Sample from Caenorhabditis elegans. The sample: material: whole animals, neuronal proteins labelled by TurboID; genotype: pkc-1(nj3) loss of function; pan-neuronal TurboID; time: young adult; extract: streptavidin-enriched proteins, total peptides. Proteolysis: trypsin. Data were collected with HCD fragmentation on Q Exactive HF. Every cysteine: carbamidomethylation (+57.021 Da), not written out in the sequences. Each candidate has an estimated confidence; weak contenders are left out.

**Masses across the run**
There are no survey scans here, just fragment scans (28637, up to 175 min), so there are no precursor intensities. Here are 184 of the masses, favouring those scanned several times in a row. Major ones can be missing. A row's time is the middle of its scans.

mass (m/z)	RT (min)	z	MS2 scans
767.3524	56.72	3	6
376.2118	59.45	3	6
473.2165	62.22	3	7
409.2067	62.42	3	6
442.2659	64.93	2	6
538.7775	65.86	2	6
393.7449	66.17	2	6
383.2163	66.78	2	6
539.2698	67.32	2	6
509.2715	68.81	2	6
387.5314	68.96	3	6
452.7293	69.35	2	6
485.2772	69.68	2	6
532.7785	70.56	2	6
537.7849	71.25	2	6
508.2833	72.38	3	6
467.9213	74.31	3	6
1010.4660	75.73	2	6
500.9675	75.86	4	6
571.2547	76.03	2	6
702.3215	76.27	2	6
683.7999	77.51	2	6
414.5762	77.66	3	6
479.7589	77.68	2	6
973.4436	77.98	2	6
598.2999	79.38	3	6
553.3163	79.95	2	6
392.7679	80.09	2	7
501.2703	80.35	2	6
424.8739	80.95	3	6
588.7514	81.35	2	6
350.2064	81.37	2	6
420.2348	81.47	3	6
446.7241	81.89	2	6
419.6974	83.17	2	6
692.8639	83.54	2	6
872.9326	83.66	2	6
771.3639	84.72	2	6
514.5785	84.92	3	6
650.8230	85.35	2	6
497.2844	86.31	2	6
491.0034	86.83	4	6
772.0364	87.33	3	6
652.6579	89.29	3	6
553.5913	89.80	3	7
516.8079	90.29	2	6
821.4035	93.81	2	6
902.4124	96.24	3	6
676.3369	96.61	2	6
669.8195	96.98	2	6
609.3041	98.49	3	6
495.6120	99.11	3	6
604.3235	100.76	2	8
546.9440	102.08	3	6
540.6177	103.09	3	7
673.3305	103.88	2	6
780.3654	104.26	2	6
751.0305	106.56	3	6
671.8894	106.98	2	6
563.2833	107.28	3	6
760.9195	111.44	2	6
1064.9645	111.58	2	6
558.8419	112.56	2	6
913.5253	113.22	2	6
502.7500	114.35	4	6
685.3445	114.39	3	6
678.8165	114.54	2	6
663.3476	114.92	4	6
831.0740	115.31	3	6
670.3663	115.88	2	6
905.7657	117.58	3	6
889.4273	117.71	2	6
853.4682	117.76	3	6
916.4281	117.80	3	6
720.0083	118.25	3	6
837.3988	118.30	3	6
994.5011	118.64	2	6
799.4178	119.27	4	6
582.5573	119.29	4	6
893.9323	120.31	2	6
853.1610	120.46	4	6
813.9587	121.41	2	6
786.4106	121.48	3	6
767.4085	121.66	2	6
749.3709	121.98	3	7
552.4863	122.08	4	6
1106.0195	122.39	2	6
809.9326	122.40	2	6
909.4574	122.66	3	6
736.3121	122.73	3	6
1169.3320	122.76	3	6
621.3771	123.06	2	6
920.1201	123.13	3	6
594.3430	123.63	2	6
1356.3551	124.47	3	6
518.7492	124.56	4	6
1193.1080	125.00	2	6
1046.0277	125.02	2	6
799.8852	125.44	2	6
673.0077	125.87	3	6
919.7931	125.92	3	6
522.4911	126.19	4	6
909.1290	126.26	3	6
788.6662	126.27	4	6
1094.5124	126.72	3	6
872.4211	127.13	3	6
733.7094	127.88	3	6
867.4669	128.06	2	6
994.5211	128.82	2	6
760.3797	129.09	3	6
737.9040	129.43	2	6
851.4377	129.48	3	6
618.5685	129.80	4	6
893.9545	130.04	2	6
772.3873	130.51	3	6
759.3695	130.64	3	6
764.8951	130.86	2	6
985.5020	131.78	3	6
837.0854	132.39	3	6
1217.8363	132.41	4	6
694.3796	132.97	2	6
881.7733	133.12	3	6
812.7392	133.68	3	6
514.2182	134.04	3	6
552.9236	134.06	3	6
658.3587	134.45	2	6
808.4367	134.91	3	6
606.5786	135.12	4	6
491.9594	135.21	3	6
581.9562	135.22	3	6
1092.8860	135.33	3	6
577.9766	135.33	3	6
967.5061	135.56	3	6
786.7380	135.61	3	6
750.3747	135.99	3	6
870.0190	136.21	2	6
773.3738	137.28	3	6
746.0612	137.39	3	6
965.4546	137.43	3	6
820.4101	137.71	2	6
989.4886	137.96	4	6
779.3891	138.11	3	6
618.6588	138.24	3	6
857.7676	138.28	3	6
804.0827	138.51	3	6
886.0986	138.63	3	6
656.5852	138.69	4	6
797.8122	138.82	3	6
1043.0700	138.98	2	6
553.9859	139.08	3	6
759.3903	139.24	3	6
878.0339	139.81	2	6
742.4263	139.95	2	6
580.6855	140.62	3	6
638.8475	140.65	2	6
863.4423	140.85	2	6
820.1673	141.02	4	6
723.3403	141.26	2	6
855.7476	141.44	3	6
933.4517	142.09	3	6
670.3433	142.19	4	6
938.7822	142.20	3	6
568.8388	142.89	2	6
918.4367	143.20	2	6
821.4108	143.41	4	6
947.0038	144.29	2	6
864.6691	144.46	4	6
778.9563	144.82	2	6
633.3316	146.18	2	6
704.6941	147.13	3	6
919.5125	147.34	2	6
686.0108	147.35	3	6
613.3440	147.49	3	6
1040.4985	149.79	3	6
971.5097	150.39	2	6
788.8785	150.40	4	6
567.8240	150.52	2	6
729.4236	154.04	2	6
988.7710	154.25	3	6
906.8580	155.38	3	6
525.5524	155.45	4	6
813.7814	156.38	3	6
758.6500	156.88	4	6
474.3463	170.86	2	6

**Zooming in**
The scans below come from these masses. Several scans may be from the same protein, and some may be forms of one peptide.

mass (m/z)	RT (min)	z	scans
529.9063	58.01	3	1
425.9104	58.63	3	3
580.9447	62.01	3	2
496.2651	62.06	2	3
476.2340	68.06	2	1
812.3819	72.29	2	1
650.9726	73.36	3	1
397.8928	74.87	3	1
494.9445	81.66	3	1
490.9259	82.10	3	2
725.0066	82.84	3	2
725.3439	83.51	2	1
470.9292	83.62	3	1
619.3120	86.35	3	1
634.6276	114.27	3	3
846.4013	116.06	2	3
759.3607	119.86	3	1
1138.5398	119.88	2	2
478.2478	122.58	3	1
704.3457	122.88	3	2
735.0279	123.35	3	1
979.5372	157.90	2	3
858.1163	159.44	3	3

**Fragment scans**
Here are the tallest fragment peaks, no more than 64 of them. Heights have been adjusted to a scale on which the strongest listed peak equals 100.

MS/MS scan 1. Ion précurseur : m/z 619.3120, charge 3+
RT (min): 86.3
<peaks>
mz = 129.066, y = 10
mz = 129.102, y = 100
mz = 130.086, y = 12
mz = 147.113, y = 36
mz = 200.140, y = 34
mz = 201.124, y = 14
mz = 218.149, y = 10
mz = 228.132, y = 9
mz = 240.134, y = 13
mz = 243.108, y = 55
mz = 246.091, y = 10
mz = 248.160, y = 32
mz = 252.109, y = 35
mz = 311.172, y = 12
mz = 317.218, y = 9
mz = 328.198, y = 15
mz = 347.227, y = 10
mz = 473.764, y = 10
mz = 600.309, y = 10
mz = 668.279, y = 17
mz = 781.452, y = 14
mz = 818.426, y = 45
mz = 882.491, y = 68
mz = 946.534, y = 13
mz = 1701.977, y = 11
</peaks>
Peak labels: 129.102 y1-H2O, 130.086 y1-NH3, 147.113 y1, 248.160 y2, 252.109 b2, 347.227 y3, 473.764 y9^2, 668.279 b6, 818.426 y8
Possible sequences:
1. HNMGIDIEKGEVADVTK, fairly confident
Source protein: T-complex protein 1 subunit beta (cct-2, P47207)

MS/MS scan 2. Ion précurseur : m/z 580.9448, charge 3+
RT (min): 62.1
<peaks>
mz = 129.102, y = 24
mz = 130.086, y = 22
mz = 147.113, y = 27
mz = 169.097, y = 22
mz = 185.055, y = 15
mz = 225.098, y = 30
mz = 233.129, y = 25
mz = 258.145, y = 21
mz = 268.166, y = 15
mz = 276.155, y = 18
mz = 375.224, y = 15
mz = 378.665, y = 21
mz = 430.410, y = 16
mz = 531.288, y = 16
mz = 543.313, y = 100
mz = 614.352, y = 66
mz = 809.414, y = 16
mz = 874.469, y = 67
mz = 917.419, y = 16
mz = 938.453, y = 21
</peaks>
Peak labels: 129.102 y1-H2O, 130.086 y1-NH3, 147.113 y1, 169.097 int(AP), 258.145 y2-H2O, 268.166 int(PAV), 276.155 y2, 375.224 y3, 543.313 y5, 614.352 y6, 874.469 y8
Possible sequences:
1. DDEHKNQPYAPAVEK, fairly confident
Source protein: Rab GDP dissociation inhibitor (gdi-1, Q2V4S2)

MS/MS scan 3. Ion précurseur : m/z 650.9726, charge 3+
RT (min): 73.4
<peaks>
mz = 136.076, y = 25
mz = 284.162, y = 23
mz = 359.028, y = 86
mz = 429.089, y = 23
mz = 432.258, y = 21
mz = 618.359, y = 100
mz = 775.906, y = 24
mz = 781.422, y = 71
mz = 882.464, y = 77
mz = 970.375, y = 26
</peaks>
Peak labels: 136.076 imm(Y), 432.258 y4, 618.359 y6, 781.422 y7, 882.464 y8, 970.375 b8
Possible sequences:
1. VHNECSENVTYSVAVSR, fairly confident
Source protein: Rap-GAP domain-containing protein (sipa-1, H2L2C2)

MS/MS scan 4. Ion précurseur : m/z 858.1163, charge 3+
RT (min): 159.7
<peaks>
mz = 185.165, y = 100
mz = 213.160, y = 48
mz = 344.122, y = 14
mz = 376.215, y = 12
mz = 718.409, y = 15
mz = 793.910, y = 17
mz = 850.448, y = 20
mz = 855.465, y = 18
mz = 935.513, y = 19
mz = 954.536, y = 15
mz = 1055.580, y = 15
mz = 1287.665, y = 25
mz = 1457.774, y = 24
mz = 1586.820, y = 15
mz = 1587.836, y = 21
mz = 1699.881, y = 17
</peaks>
Peak labels: 185.165 a2, 213.160 b2, 344.122 int(NDN), 376.215 y3, 718.409 y7, 793.910 y15^2, 850.448 y16^2, 855.465 y8, 935.513 y18^2, 954.536 y9, 1055.580 y10, 1287.665 y12, 1457.774 y14, 1586.820 y15, 1587.836 y15 13C, 1699.881 y16
Possible sequences:
1. VINDNFGIIEGLMTTVHAVTATQK, fairly confident
Source protein: Glyceraldehyde-3-phosphate dehydrogenase 2 (gpd-2, P17329) (or a close relative)

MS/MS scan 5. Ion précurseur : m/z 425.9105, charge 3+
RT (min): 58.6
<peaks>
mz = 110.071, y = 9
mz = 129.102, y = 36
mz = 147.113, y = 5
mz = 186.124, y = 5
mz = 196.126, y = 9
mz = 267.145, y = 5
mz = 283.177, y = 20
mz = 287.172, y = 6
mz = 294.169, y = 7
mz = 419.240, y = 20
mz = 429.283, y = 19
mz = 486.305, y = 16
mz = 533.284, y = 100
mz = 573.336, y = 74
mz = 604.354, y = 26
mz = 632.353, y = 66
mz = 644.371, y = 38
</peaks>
Peak labels: 129.102 y1-H2O, 147.113 y1, 186.124 int(GK), 267.145 b4^2, 283.177 int(PGK), 287.172 y6^2, 419.240 b3, 429.283 y4, 486.305 y5, 533.284 b4, 573.336 y6, 604.354 a5, 632.353 b5, 644.371 y7
Possible sequences:
1. RYVNVASGPGKK, confident
Source protein: Ubiquitin-like domain-containing protein (fau-1, Q18231)

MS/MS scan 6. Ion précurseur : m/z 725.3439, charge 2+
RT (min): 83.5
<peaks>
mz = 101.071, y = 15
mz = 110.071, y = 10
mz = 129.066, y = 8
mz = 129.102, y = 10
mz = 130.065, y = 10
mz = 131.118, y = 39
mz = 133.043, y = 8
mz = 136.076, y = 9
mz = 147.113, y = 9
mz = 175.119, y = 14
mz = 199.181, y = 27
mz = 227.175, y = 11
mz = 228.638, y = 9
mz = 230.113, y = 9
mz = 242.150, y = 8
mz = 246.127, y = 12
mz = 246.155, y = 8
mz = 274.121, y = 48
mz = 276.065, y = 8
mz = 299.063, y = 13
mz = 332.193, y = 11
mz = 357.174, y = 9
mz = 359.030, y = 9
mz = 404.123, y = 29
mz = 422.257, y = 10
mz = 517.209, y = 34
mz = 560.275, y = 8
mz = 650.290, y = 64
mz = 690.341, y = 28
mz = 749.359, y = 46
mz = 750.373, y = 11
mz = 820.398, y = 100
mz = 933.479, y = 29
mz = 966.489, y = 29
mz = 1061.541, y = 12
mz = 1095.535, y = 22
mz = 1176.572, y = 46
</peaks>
Peak labels: 101.071 imm(Q), 133.043 imm(C(cam)), 175.119 y1, 242.150 int(QL), 246.127 a2, 274.121 b2, 276.065 int(CD), 357.174 int(DQL), 404.123 int(CDQ), 517.209 b4, 650.290 y5, 749.359 y6, 820.398 y7, 933.479 y8, 1061.541 y9, 1176.572 y10
Possible sequences:
1. ICDQLAVSECVR, confident
Source protein: Rap-GAP domain-containing protein (sipa-1, H2L2C2)

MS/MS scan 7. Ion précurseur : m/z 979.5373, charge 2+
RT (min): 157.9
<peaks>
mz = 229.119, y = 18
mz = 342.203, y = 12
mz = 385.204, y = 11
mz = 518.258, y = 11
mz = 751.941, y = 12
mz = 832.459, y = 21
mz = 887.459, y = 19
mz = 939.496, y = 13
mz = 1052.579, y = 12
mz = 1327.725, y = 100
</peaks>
Peak labels: 229.119 b2, 342.203 b3, 832.459 y7, 1327.725 y12
Possible sequences:
1. VELAAFPGELVAMQLIEK, tentative
Source protein: Eukaryotic translation initiation factor 3 subunit F (eif-3.F, Q18967), if the peptide is right

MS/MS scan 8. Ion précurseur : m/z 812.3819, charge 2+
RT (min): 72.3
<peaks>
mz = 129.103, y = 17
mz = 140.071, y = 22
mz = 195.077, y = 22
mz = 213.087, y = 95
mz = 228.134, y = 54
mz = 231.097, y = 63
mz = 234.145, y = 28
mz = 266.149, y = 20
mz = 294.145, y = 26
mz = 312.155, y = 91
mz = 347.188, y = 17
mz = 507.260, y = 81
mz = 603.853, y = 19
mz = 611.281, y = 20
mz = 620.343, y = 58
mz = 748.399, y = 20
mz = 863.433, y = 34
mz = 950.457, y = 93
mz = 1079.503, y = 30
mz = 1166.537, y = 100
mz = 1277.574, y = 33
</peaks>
Peak labels: none
Possible sequences: unknown

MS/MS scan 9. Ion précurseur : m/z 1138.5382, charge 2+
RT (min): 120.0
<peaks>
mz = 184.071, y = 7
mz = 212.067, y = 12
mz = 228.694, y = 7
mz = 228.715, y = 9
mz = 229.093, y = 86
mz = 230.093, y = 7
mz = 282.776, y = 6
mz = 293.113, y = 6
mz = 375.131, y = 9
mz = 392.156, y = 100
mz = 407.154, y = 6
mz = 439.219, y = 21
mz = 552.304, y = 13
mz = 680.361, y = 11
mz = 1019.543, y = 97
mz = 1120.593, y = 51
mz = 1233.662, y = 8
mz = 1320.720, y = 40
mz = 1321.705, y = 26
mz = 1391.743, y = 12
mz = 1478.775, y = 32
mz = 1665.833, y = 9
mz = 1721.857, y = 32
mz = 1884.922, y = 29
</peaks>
Peak labels: 212.067 b2-NH3, 229.093 b2, 293.113 int(YE), 375.131 b3-NH3, 392.156 b3, 407.154 int(YGGE), 439.219 y3, 552.304 y4, 680.361 y5, 1019.543 y8, 1120.593 y9, 1233.662 y10, 1391.743 y12, 1478.775 y13, 1721.857 y16, 1884.922 y17
Possible sequences:
1. NNYYGGESASLTPLEQLYEK, confident
Source protein: Rab GDP dissociation inhibitor (gdi-1, Q2V4S2)

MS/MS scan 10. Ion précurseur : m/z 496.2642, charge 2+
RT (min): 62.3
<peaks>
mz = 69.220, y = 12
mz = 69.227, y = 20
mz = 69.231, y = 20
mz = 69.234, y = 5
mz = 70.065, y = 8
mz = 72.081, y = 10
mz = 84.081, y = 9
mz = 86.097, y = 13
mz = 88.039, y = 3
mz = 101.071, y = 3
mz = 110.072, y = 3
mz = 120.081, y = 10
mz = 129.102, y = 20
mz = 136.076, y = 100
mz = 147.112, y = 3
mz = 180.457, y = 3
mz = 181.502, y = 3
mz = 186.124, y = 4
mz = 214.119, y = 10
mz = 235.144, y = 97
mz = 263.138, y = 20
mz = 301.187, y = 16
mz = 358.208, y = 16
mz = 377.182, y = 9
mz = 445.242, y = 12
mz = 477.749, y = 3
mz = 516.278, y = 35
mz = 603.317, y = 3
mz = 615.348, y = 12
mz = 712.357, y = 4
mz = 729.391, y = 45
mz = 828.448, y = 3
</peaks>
Peak labels: 70.065 imm(P), 72.081 imm(V), 84.081 imm(K-NH3), 129.102 y1-H2O, 136.076 imm(Y), 147.112 y1, 186.124 y2-H2O, 214.119 y5-H2O^2, 235.144 a2, 263.138 b2, 301.187 y3, 358.208 y4, 377.182 b3, 445.242 y5, 516.278 y6, 615.348 y7, 712.357 y8-NH3, 729.391 y8
Possible sequences:
1. YVNVASGPGK, confident
Source protein: Ubiquitin-like domain-containing protein (fau-1, Q18231)

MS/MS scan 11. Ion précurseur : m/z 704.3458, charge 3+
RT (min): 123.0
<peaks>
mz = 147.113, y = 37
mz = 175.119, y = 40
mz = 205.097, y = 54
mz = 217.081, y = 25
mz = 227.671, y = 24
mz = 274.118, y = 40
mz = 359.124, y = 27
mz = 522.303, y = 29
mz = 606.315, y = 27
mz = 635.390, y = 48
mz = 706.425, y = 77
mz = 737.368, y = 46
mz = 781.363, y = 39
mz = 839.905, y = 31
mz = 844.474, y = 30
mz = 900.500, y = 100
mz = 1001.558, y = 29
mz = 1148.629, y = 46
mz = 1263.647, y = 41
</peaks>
Peak labels: 175.119 y1, 205.097 b2, 522.303 y4, 635.390 y5, 706.425 y6, 839.905 y15^2, 900.500 y8, 1001.558 y9, 1148.629 y10, 1263.647 y11
Possible sequences:
1. FGLDENTADFTGHALALYR, confident
Source protein: Rab GDP dissociation inhibitor (gdi-1, Q2V4S2)

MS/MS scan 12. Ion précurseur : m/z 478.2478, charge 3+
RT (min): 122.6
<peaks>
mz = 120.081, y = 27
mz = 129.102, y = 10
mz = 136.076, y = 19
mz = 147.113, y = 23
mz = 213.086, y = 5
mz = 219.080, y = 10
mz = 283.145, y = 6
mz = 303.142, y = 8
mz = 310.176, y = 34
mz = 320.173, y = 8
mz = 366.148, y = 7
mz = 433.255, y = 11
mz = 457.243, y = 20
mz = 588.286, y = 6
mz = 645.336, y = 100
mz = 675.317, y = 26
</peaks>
Peak labels: 120.081 imm(F), 129.102 y1-H2O, 136.076 imm(Y), 147.113 y1, 213.086 int(PD), 219.080 int(SM), 303.142 b2-NH3, 310.176 y2, 320.173 b2, 366.148 int(SMF), 433.255 b3, 457.243 y3, 588.286 y4, 645.336 b5, 675.317 y5
Possible sequences:
1. YRLPDISMFYK, confident
Source protein: NADH dehydrogenase [ubiquinone] 1 alpha subcomplex subunit 10, mitochondrial (nuo-4, Q21233)

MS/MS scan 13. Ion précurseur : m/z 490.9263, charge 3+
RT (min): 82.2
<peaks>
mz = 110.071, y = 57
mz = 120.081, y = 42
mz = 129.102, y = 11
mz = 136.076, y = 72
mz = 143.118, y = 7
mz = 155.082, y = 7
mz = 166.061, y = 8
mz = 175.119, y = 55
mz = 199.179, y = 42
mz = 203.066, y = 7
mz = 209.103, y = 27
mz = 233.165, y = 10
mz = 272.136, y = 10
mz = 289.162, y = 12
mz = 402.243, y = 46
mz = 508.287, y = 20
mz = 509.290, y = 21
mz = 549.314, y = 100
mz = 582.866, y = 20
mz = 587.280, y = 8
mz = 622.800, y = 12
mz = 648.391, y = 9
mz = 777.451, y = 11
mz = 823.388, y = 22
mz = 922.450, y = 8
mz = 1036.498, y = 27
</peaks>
Peak labels: 110.071 imm(H), 120.081 imm(F), 175.119 y1, 199.179 a2, 209.103 int(AH), 272.136 y2-NH3, 289.162 y2, 402.243 y3, 549.314 b5, 587.280 y9^2, 622.800 y10^2, 823.388 b7, 922.450 b8, 1036.498 y8
Possible sequences:
1. ILAHNCNVFINR, confident
Source protein: T-complex protein 1 subunit beta (cct-2, P47207)

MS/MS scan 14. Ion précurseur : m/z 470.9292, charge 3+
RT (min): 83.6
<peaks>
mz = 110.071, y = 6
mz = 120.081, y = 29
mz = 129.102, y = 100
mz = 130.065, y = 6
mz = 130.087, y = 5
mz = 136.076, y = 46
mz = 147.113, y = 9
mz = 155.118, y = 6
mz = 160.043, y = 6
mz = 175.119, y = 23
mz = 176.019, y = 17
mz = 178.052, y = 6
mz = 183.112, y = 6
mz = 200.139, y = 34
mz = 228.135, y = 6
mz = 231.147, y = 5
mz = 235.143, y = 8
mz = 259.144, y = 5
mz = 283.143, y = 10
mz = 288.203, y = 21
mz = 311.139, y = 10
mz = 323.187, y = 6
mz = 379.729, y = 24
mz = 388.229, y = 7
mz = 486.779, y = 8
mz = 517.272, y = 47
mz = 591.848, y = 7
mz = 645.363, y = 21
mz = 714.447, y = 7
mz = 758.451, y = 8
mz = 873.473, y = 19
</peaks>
Peak labels: 120.081 imm(F), 136.076 imm(Y), 175.119 y1, 259.144 y4^2, 283.143 int(FY-CO), 311.139 int(FY), 323.187 y5^2, 379.729 y6^2, 388.229 y3, 486.779 y8^2, 517.272 y4, 645.363 y5, 758.451 y6, 873.473 y7
Possible sequences:
1. KFYVDLKENVR, confident
Source protein: Transcriptional activator plp-1 (plp-1, Q94230)

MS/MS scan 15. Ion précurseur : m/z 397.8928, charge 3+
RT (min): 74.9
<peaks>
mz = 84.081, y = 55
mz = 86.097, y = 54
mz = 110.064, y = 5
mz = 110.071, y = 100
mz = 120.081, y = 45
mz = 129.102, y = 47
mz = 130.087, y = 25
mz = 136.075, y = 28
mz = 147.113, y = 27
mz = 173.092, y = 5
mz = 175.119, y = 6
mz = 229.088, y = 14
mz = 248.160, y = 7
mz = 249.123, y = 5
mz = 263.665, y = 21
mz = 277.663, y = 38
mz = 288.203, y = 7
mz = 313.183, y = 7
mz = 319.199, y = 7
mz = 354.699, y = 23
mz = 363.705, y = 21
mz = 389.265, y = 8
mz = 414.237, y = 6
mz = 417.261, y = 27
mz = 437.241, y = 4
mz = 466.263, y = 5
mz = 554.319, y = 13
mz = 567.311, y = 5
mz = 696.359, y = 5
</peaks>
Peak labels: 84.081 imm(K-NH3), 86.097 imm(L/I), 110.071 imm(H), 120.081 imm(F), 129.102 y1-H2O, 130.087 y1-NH3, 147.113 y1, 173.092 int(AT), 248.160 y2, 249.123 int(TF), 277.663 b4^2, 313.183 b5^2, 319.199 y3, 354.699 b6-H2O^2, 363.705 b6^2, 389.265 a3, 417.261 b3, 437.241 b7^2, 466.263 y4, 554.319 b4, 567.311 y5
Possible sequences:
1. RLFHATFATK, confident
Source protein: Probable enoyl-CoA hydratase, mitochondrial (ech-6, P34559)

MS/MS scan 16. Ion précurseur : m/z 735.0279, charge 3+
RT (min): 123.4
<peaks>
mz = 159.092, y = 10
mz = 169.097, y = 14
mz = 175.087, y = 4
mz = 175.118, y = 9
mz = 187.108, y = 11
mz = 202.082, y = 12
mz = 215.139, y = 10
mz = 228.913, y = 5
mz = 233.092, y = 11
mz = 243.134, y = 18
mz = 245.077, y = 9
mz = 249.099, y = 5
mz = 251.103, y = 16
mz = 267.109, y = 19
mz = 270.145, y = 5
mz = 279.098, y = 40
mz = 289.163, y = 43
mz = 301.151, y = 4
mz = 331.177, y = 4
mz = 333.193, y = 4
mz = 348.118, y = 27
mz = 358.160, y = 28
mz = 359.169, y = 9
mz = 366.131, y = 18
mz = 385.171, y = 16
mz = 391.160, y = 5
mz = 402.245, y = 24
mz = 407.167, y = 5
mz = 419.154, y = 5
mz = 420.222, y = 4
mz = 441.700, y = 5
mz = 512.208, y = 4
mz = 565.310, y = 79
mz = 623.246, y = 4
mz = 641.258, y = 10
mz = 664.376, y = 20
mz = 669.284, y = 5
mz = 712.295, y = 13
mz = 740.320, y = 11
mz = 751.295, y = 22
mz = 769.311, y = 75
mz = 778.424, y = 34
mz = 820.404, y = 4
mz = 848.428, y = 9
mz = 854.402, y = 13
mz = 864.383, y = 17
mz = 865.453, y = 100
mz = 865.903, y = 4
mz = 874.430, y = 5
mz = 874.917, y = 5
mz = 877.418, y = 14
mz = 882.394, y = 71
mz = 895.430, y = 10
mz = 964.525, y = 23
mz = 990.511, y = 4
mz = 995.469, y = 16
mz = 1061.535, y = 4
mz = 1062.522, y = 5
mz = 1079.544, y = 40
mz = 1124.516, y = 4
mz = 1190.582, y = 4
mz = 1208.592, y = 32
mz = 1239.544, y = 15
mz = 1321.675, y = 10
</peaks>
Peak labels: 169.097 int(VS-H2O), 175.118 y1, 187.108 int(VS), 202.082 int(SN), 215.139 int(LE-CO), 243.134 int(LE), 245.077 int(ED), 249.099 b2-H2O, 267.109 b2, 289.163 y3, 301.151 int(VSN), 358.160 int(LED), 402.245 y4, 407.167 b4-H2O, 441.700 b9^2, 512.208 b5, 565.310 y5, 623.246 b6-H2O, 641.258 b6, 664.376 y6, 712.295 b7, 751.295 b8-H2O, 769.311 b8, 778.424 y7, 848.428 y8-NH3, 854.402 a9, 864.383 b9-H2O, 865.453 y8, 882.394 b9, 964.525 y9, 995.469 b10, 1061.535 y10-H2O, 1062.522 y10-NH3, 1079.544 y10, 1124.516 b11, 1190.582 y11-H2O, 1208.592 y11, 1239.544 b12, 1321.675 y12
Possible sequences:
1. EHSASEAGILEDVSNVYLGGR, confident
Source protein: Rap-GAP domain-containing protein (sipa-1, H2L2C2)

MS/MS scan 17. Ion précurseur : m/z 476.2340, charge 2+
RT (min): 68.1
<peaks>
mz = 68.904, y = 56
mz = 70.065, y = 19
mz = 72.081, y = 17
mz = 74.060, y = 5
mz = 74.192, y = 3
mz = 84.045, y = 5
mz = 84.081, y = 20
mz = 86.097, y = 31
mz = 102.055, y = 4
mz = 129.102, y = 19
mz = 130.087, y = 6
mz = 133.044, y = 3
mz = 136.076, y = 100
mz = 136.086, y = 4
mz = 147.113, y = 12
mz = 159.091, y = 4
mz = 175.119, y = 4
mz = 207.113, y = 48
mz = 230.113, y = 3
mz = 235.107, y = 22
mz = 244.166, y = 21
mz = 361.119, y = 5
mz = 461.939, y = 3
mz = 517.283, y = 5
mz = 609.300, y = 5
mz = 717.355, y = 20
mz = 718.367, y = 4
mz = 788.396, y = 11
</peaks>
Peak labels: 70.065 imm(P), 84.045 imm(E-H2O), 84.081 imm(K-NH3), 86.097 imm(L/I), 102.055 imm(E), 129.102 y1-H2O, 130.087 y1-NH3, 133.044 imm(C(cam)), 136.076 imm(Y), 147.113 y1, 207.113 a2, 235.107 b2, 244.166 y2, 361.119 int(AEC), 517.283 y4, 717.355 y6, 788.396 y7
Possible sequences:
1. YAAECLPK, confident
Source protein: NADH dehydrogenase [ubiquinone] iron-sulfur protein 3, mitochondrial (nuo-2, Q86NC2)

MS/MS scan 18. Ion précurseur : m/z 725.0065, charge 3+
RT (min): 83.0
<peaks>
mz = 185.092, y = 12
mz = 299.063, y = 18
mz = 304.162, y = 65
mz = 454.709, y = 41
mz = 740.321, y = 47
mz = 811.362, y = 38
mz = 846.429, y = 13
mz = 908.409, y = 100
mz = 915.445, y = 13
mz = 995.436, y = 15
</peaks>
Peak labels: 185.092 int(SP), 304.162 y2, 454.709 y8^2, 740.321 y6, 811.362 y7, 846.429 b7, 908.409 y8, 915.445 b8-H2O, 995.436 y9
Possible sequences:
1. KLEYPTNSASSSPASSFDER, fairly confident
Source protein: Rap-GAP domain-containing protein (sipa-1, H2L2C2)

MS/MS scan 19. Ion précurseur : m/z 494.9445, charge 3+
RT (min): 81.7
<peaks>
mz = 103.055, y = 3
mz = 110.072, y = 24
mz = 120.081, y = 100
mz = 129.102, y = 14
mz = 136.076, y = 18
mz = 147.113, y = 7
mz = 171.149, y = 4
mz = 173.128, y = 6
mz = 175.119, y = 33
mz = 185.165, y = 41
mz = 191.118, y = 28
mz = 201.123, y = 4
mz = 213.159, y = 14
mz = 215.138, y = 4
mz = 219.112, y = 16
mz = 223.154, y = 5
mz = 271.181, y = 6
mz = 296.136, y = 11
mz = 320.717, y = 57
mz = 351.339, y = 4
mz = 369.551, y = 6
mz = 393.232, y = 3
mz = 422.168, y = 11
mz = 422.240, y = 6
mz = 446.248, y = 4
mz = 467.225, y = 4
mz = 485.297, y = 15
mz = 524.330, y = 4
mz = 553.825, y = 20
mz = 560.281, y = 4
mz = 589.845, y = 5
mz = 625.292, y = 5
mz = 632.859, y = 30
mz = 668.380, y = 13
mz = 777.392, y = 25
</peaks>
Peak labels: 110.072 imm(H), 120.081 imm(F), 175.119 y1, 191.118 a2, 215.138 int(LT), 219.112 b2, 271.181 y4^2, 296.136 int(SAH), 320.717 y5^2, 393.232 y10^3, 422.240 y11^3, 467.225 int(HLTD), 485.297 y8^2, 524.330 y4-NH3, 553.825 y9^2, 632.859 y11^2, 668.380 y12^2
Possible sequences:
1. FASAHLTDVPLRR, confident
Source protein: Protein unc-33 (unc-33, Q01630)

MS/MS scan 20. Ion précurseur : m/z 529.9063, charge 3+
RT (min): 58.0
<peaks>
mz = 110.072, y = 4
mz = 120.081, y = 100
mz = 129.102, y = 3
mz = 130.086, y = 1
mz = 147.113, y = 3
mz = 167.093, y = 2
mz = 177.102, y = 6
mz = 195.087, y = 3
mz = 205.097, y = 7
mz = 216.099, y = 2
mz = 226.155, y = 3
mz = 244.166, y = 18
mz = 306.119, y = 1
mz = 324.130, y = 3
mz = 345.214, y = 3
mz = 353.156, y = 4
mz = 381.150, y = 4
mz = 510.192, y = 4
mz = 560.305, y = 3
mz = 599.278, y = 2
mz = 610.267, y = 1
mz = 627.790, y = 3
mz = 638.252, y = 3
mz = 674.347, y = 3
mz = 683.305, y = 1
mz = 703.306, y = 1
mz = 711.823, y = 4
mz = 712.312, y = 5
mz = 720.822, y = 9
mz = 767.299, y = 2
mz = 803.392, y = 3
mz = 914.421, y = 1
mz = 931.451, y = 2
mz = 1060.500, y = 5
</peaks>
Peak labels: 110.072 imm(H), 120.081 imm(F), 129.102 y1-H2O, 130.086 y1-NH3, 147.113 y1, 167.093 int(GH-CO), 177.102 a2, 195.087 int(GH), 205.097 b2, 216.099 int(NT), 226.155 y2-H2O, 244.166 y2, 306.119 int(EGH-H2O), 324.130 int(EGH), 345.214 y3, 381.150 int(GEGH), 560.305 y5, 599.278 y10^2, 627.790 y11^2, 674.347 y6, 683.305 y12-H2O^2, 711.823 y13-H2O^2, 712.312 y13-NH3^2, 720.822 y13^2, 803.392 y7, 914.421 y8-NH3, 931.451 y8, 1060.500 y9
Possible sequences:
1. FGEGHEQENTNTPK, confident
Source protein: Transcriptional activator plp-1 (plp-1, Q94230)

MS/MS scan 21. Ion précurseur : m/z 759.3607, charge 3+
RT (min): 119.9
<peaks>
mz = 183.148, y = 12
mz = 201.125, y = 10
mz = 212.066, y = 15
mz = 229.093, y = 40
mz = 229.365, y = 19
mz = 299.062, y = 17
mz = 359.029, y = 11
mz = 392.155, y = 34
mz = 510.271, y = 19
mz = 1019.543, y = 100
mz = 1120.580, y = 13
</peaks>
Same neutral mass as scan 9, in a different charge state and at about the same time. Shared peaks include scan 9's b2, b3, y8 and y9.
Peak labels: 201.125 int(SL), 212.066 b2-NH3, 229.093 b2, 392.155 b3, 510.271 y8^2, 1019.543 y8, 1120.580 y9
Possible sequences:
1. NNYYGGESASLTPLEQLYEK, tentative
Source protein: Rab GDP dissociation inhibitor (gdi-1, Q2V4S2), if the peptide is right

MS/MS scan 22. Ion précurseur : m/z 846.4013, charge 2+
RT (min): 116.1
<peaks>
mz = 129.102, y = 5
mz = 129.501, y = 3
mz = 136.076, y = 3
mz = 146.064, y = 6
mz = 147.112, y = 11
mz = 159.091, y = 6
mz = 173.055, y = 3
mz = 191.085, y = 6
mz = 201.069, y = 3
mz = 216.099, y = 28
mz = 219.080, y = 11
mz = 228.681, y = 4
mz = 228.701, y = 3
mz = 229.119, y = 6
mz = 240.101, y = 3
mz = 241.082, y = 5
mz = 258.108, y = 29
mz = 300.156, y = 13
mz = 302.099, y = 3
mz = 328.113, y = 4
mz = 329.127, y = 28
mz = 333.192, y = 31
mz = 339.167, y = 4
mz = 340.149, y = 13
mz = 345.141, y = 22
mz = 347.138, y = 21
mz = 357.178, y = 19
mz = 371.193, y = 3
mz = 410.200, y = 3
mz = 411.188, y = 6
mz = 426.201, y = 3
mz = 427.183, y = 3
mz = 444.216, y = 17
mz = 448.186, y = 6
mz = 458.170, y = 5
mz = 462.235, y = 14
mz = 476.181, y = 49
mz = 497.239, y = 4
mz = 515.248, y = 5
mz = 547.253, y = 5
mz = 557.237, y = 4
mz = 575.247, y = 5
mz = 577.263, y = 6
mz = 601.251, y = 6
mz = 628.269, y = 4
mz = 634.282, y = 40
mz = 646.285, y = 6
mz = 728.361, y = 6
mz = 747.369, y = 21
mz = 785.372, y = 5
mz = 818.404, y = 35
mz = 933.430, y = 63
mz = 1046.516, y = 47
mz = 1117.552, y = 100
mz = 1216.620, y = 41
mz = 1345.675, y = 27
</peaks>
Peak labels: 129.102 y1-H2O, 147.112 y1, 159.091 imm(W), 173.055 int(GD), 191.085 a2, 201.069 b2-H2O, 216.099 int(SQ), 219.080 b2, 229.119 int(EV), 258.108 int(QE), 300.156 int(EVA), 302.099 int(GDE), 329.127 b3-H2O, 333.192 y2, 339.167 int(QEV-H2O), 345.141 int(SQE), 347.138 b3, 357.178 int(QEV), 371.193 int(AIDA), 448.186 a4, 458.170 b4-H2O, 462.235 y3, 476.181 b4, 515.248 y9-NH3^2, 547.253 a5, 557.237 b5-H2O, 575.247 b5, 577.263 y4, 628.269 b6-H2O, 634.282 y5, 646.285 b6, 728.361 y13-H2O^2, 747.369 y6, 818.404 y7, 933.430 y8, 1046.516 y9, 1117.552 y10, 1216.620 y11, 1345.675 y12
Possible sequences:
1. MSQEVAIDALGDEWK, confident
Source protein: Small ribosomal subunit protein eS6 (rps-6, Q9NEN6)

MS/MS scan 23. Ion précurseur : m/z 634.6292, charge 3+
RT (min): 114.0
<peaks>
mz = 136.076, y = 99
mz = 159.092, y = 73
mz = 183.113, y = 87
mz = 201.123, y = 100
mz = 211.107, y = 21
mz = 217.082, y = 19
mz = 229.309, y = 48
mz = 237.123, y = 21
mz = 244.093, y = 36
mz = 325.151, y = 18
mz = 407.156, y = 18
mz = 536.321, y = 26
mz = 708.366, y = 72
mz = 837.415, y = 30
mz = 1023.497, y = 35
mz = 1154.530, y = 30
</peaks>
Peak labels: 136.076 imm(Y), 159.092 imm(W), 201.123 a2, 211.107 b2-H2O, 244.093 int(NE), 325.151 b3-H2O, 407.156 int(NEY), 536.321 y5, 708.366 y7, 837.415 y8, 1023.497 y9, 1154.530 y10
Possible sequences:
1. EVNEYLMWEGDFGGKK, fairly confident
Source protein: Probable elongation factor 1-gamma (eef-1G, P54412)

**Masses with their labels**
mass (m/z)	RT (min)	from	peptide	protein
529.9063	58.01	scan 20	FGEGHEQENTNTPK	plp-1
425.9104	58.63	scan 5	RYVNVASGPGKK	fau-1
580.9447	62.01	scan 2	DDEHKNQPYAPAVEK	gdi-1
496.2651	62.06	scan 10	YVNVASGPGK	fau-1
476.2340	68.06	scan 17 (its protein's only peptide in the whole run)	YAAECLPK	nuo-2 (rests on one peptide)
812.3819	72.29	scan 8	unknown	-
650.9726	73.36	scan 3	VHNECSENVTYSVAVSR	sipa-1
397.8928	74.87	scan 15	RLFHATFATK	ech-6
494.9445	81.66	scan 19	FASAHLTDVPLRR	unc-33
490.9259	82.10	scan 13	ILAHNCNVFINR	cct-2
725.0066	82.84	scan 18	KLEYPTNSASSSPASSFDER	sipa-1
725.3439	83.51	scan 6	ICDQLAVSECVR	sipa-1
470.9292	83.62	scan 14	KFYVDLKENVR	plp-1
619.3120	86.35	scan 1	HNMGIDIEKGEVADVTK	cct-2
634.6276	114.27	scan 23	EVNEYLMWEGDFGGKK	eef-1G
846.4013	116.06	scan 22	MSQEVAIDALGDEWK	rps-6
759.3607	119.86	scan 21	NNYYGGESASLTPLEQLYEK (uncertain)	gdi-1, if the peptide is right
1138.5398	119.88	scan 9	NNYYGGESASLTPLEQLYEK	gdi-1
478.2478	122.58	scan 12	YRLPDISMFYK	nuo-4
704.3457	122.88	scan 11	FGLDENTADFTGHALALYR	gdi-1
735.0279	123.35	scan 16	EHSASEAGILEDVSNVYLGGR	sipa-1
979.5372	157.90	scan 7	VELAAFPGELVAMQLIEK (uncertain)	eif-3.F, if the peptide is right
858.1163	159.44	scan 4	VINDNFGIIEGLMTTVHAVTATQK	gpd-2 (or a close relative)

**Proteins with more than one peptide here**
- Scans 1 and 13: 2 peptides of T-complex protein 1 subunit beta (cct-2, P47207). These scans cover residues 276-287 and 468-484 of its 529 residues.
- Scans 2, 9 and 11: 3 peptides of Rab GDP dissociation inhibitor (gdi-1, Q2V4S2). These scans cover residues 36-55 and 176-209 of its 459 residues. Scan 21 may belong here too.
- Scans 3, 6, 16 and 18: 4 peptides of Rap-GAP domain-containing protein (sipa-1, H2L2C2). These scans cover residues 218-238, 505-521, 779-790 and 842-861 of its 997 residues.
- Scans 5 and 10: 2 peptides of Ubiquitin-like domain-containing protein (fau-1, Q18231). These scans cover residues 112-123 of its 130 residues.
- Scans 14 and 20: 2 peptides of Transcriptional activator plp-1 (plp-1, Q94230). These scans cover residues 103-113 and 154-167 of its 226 residues.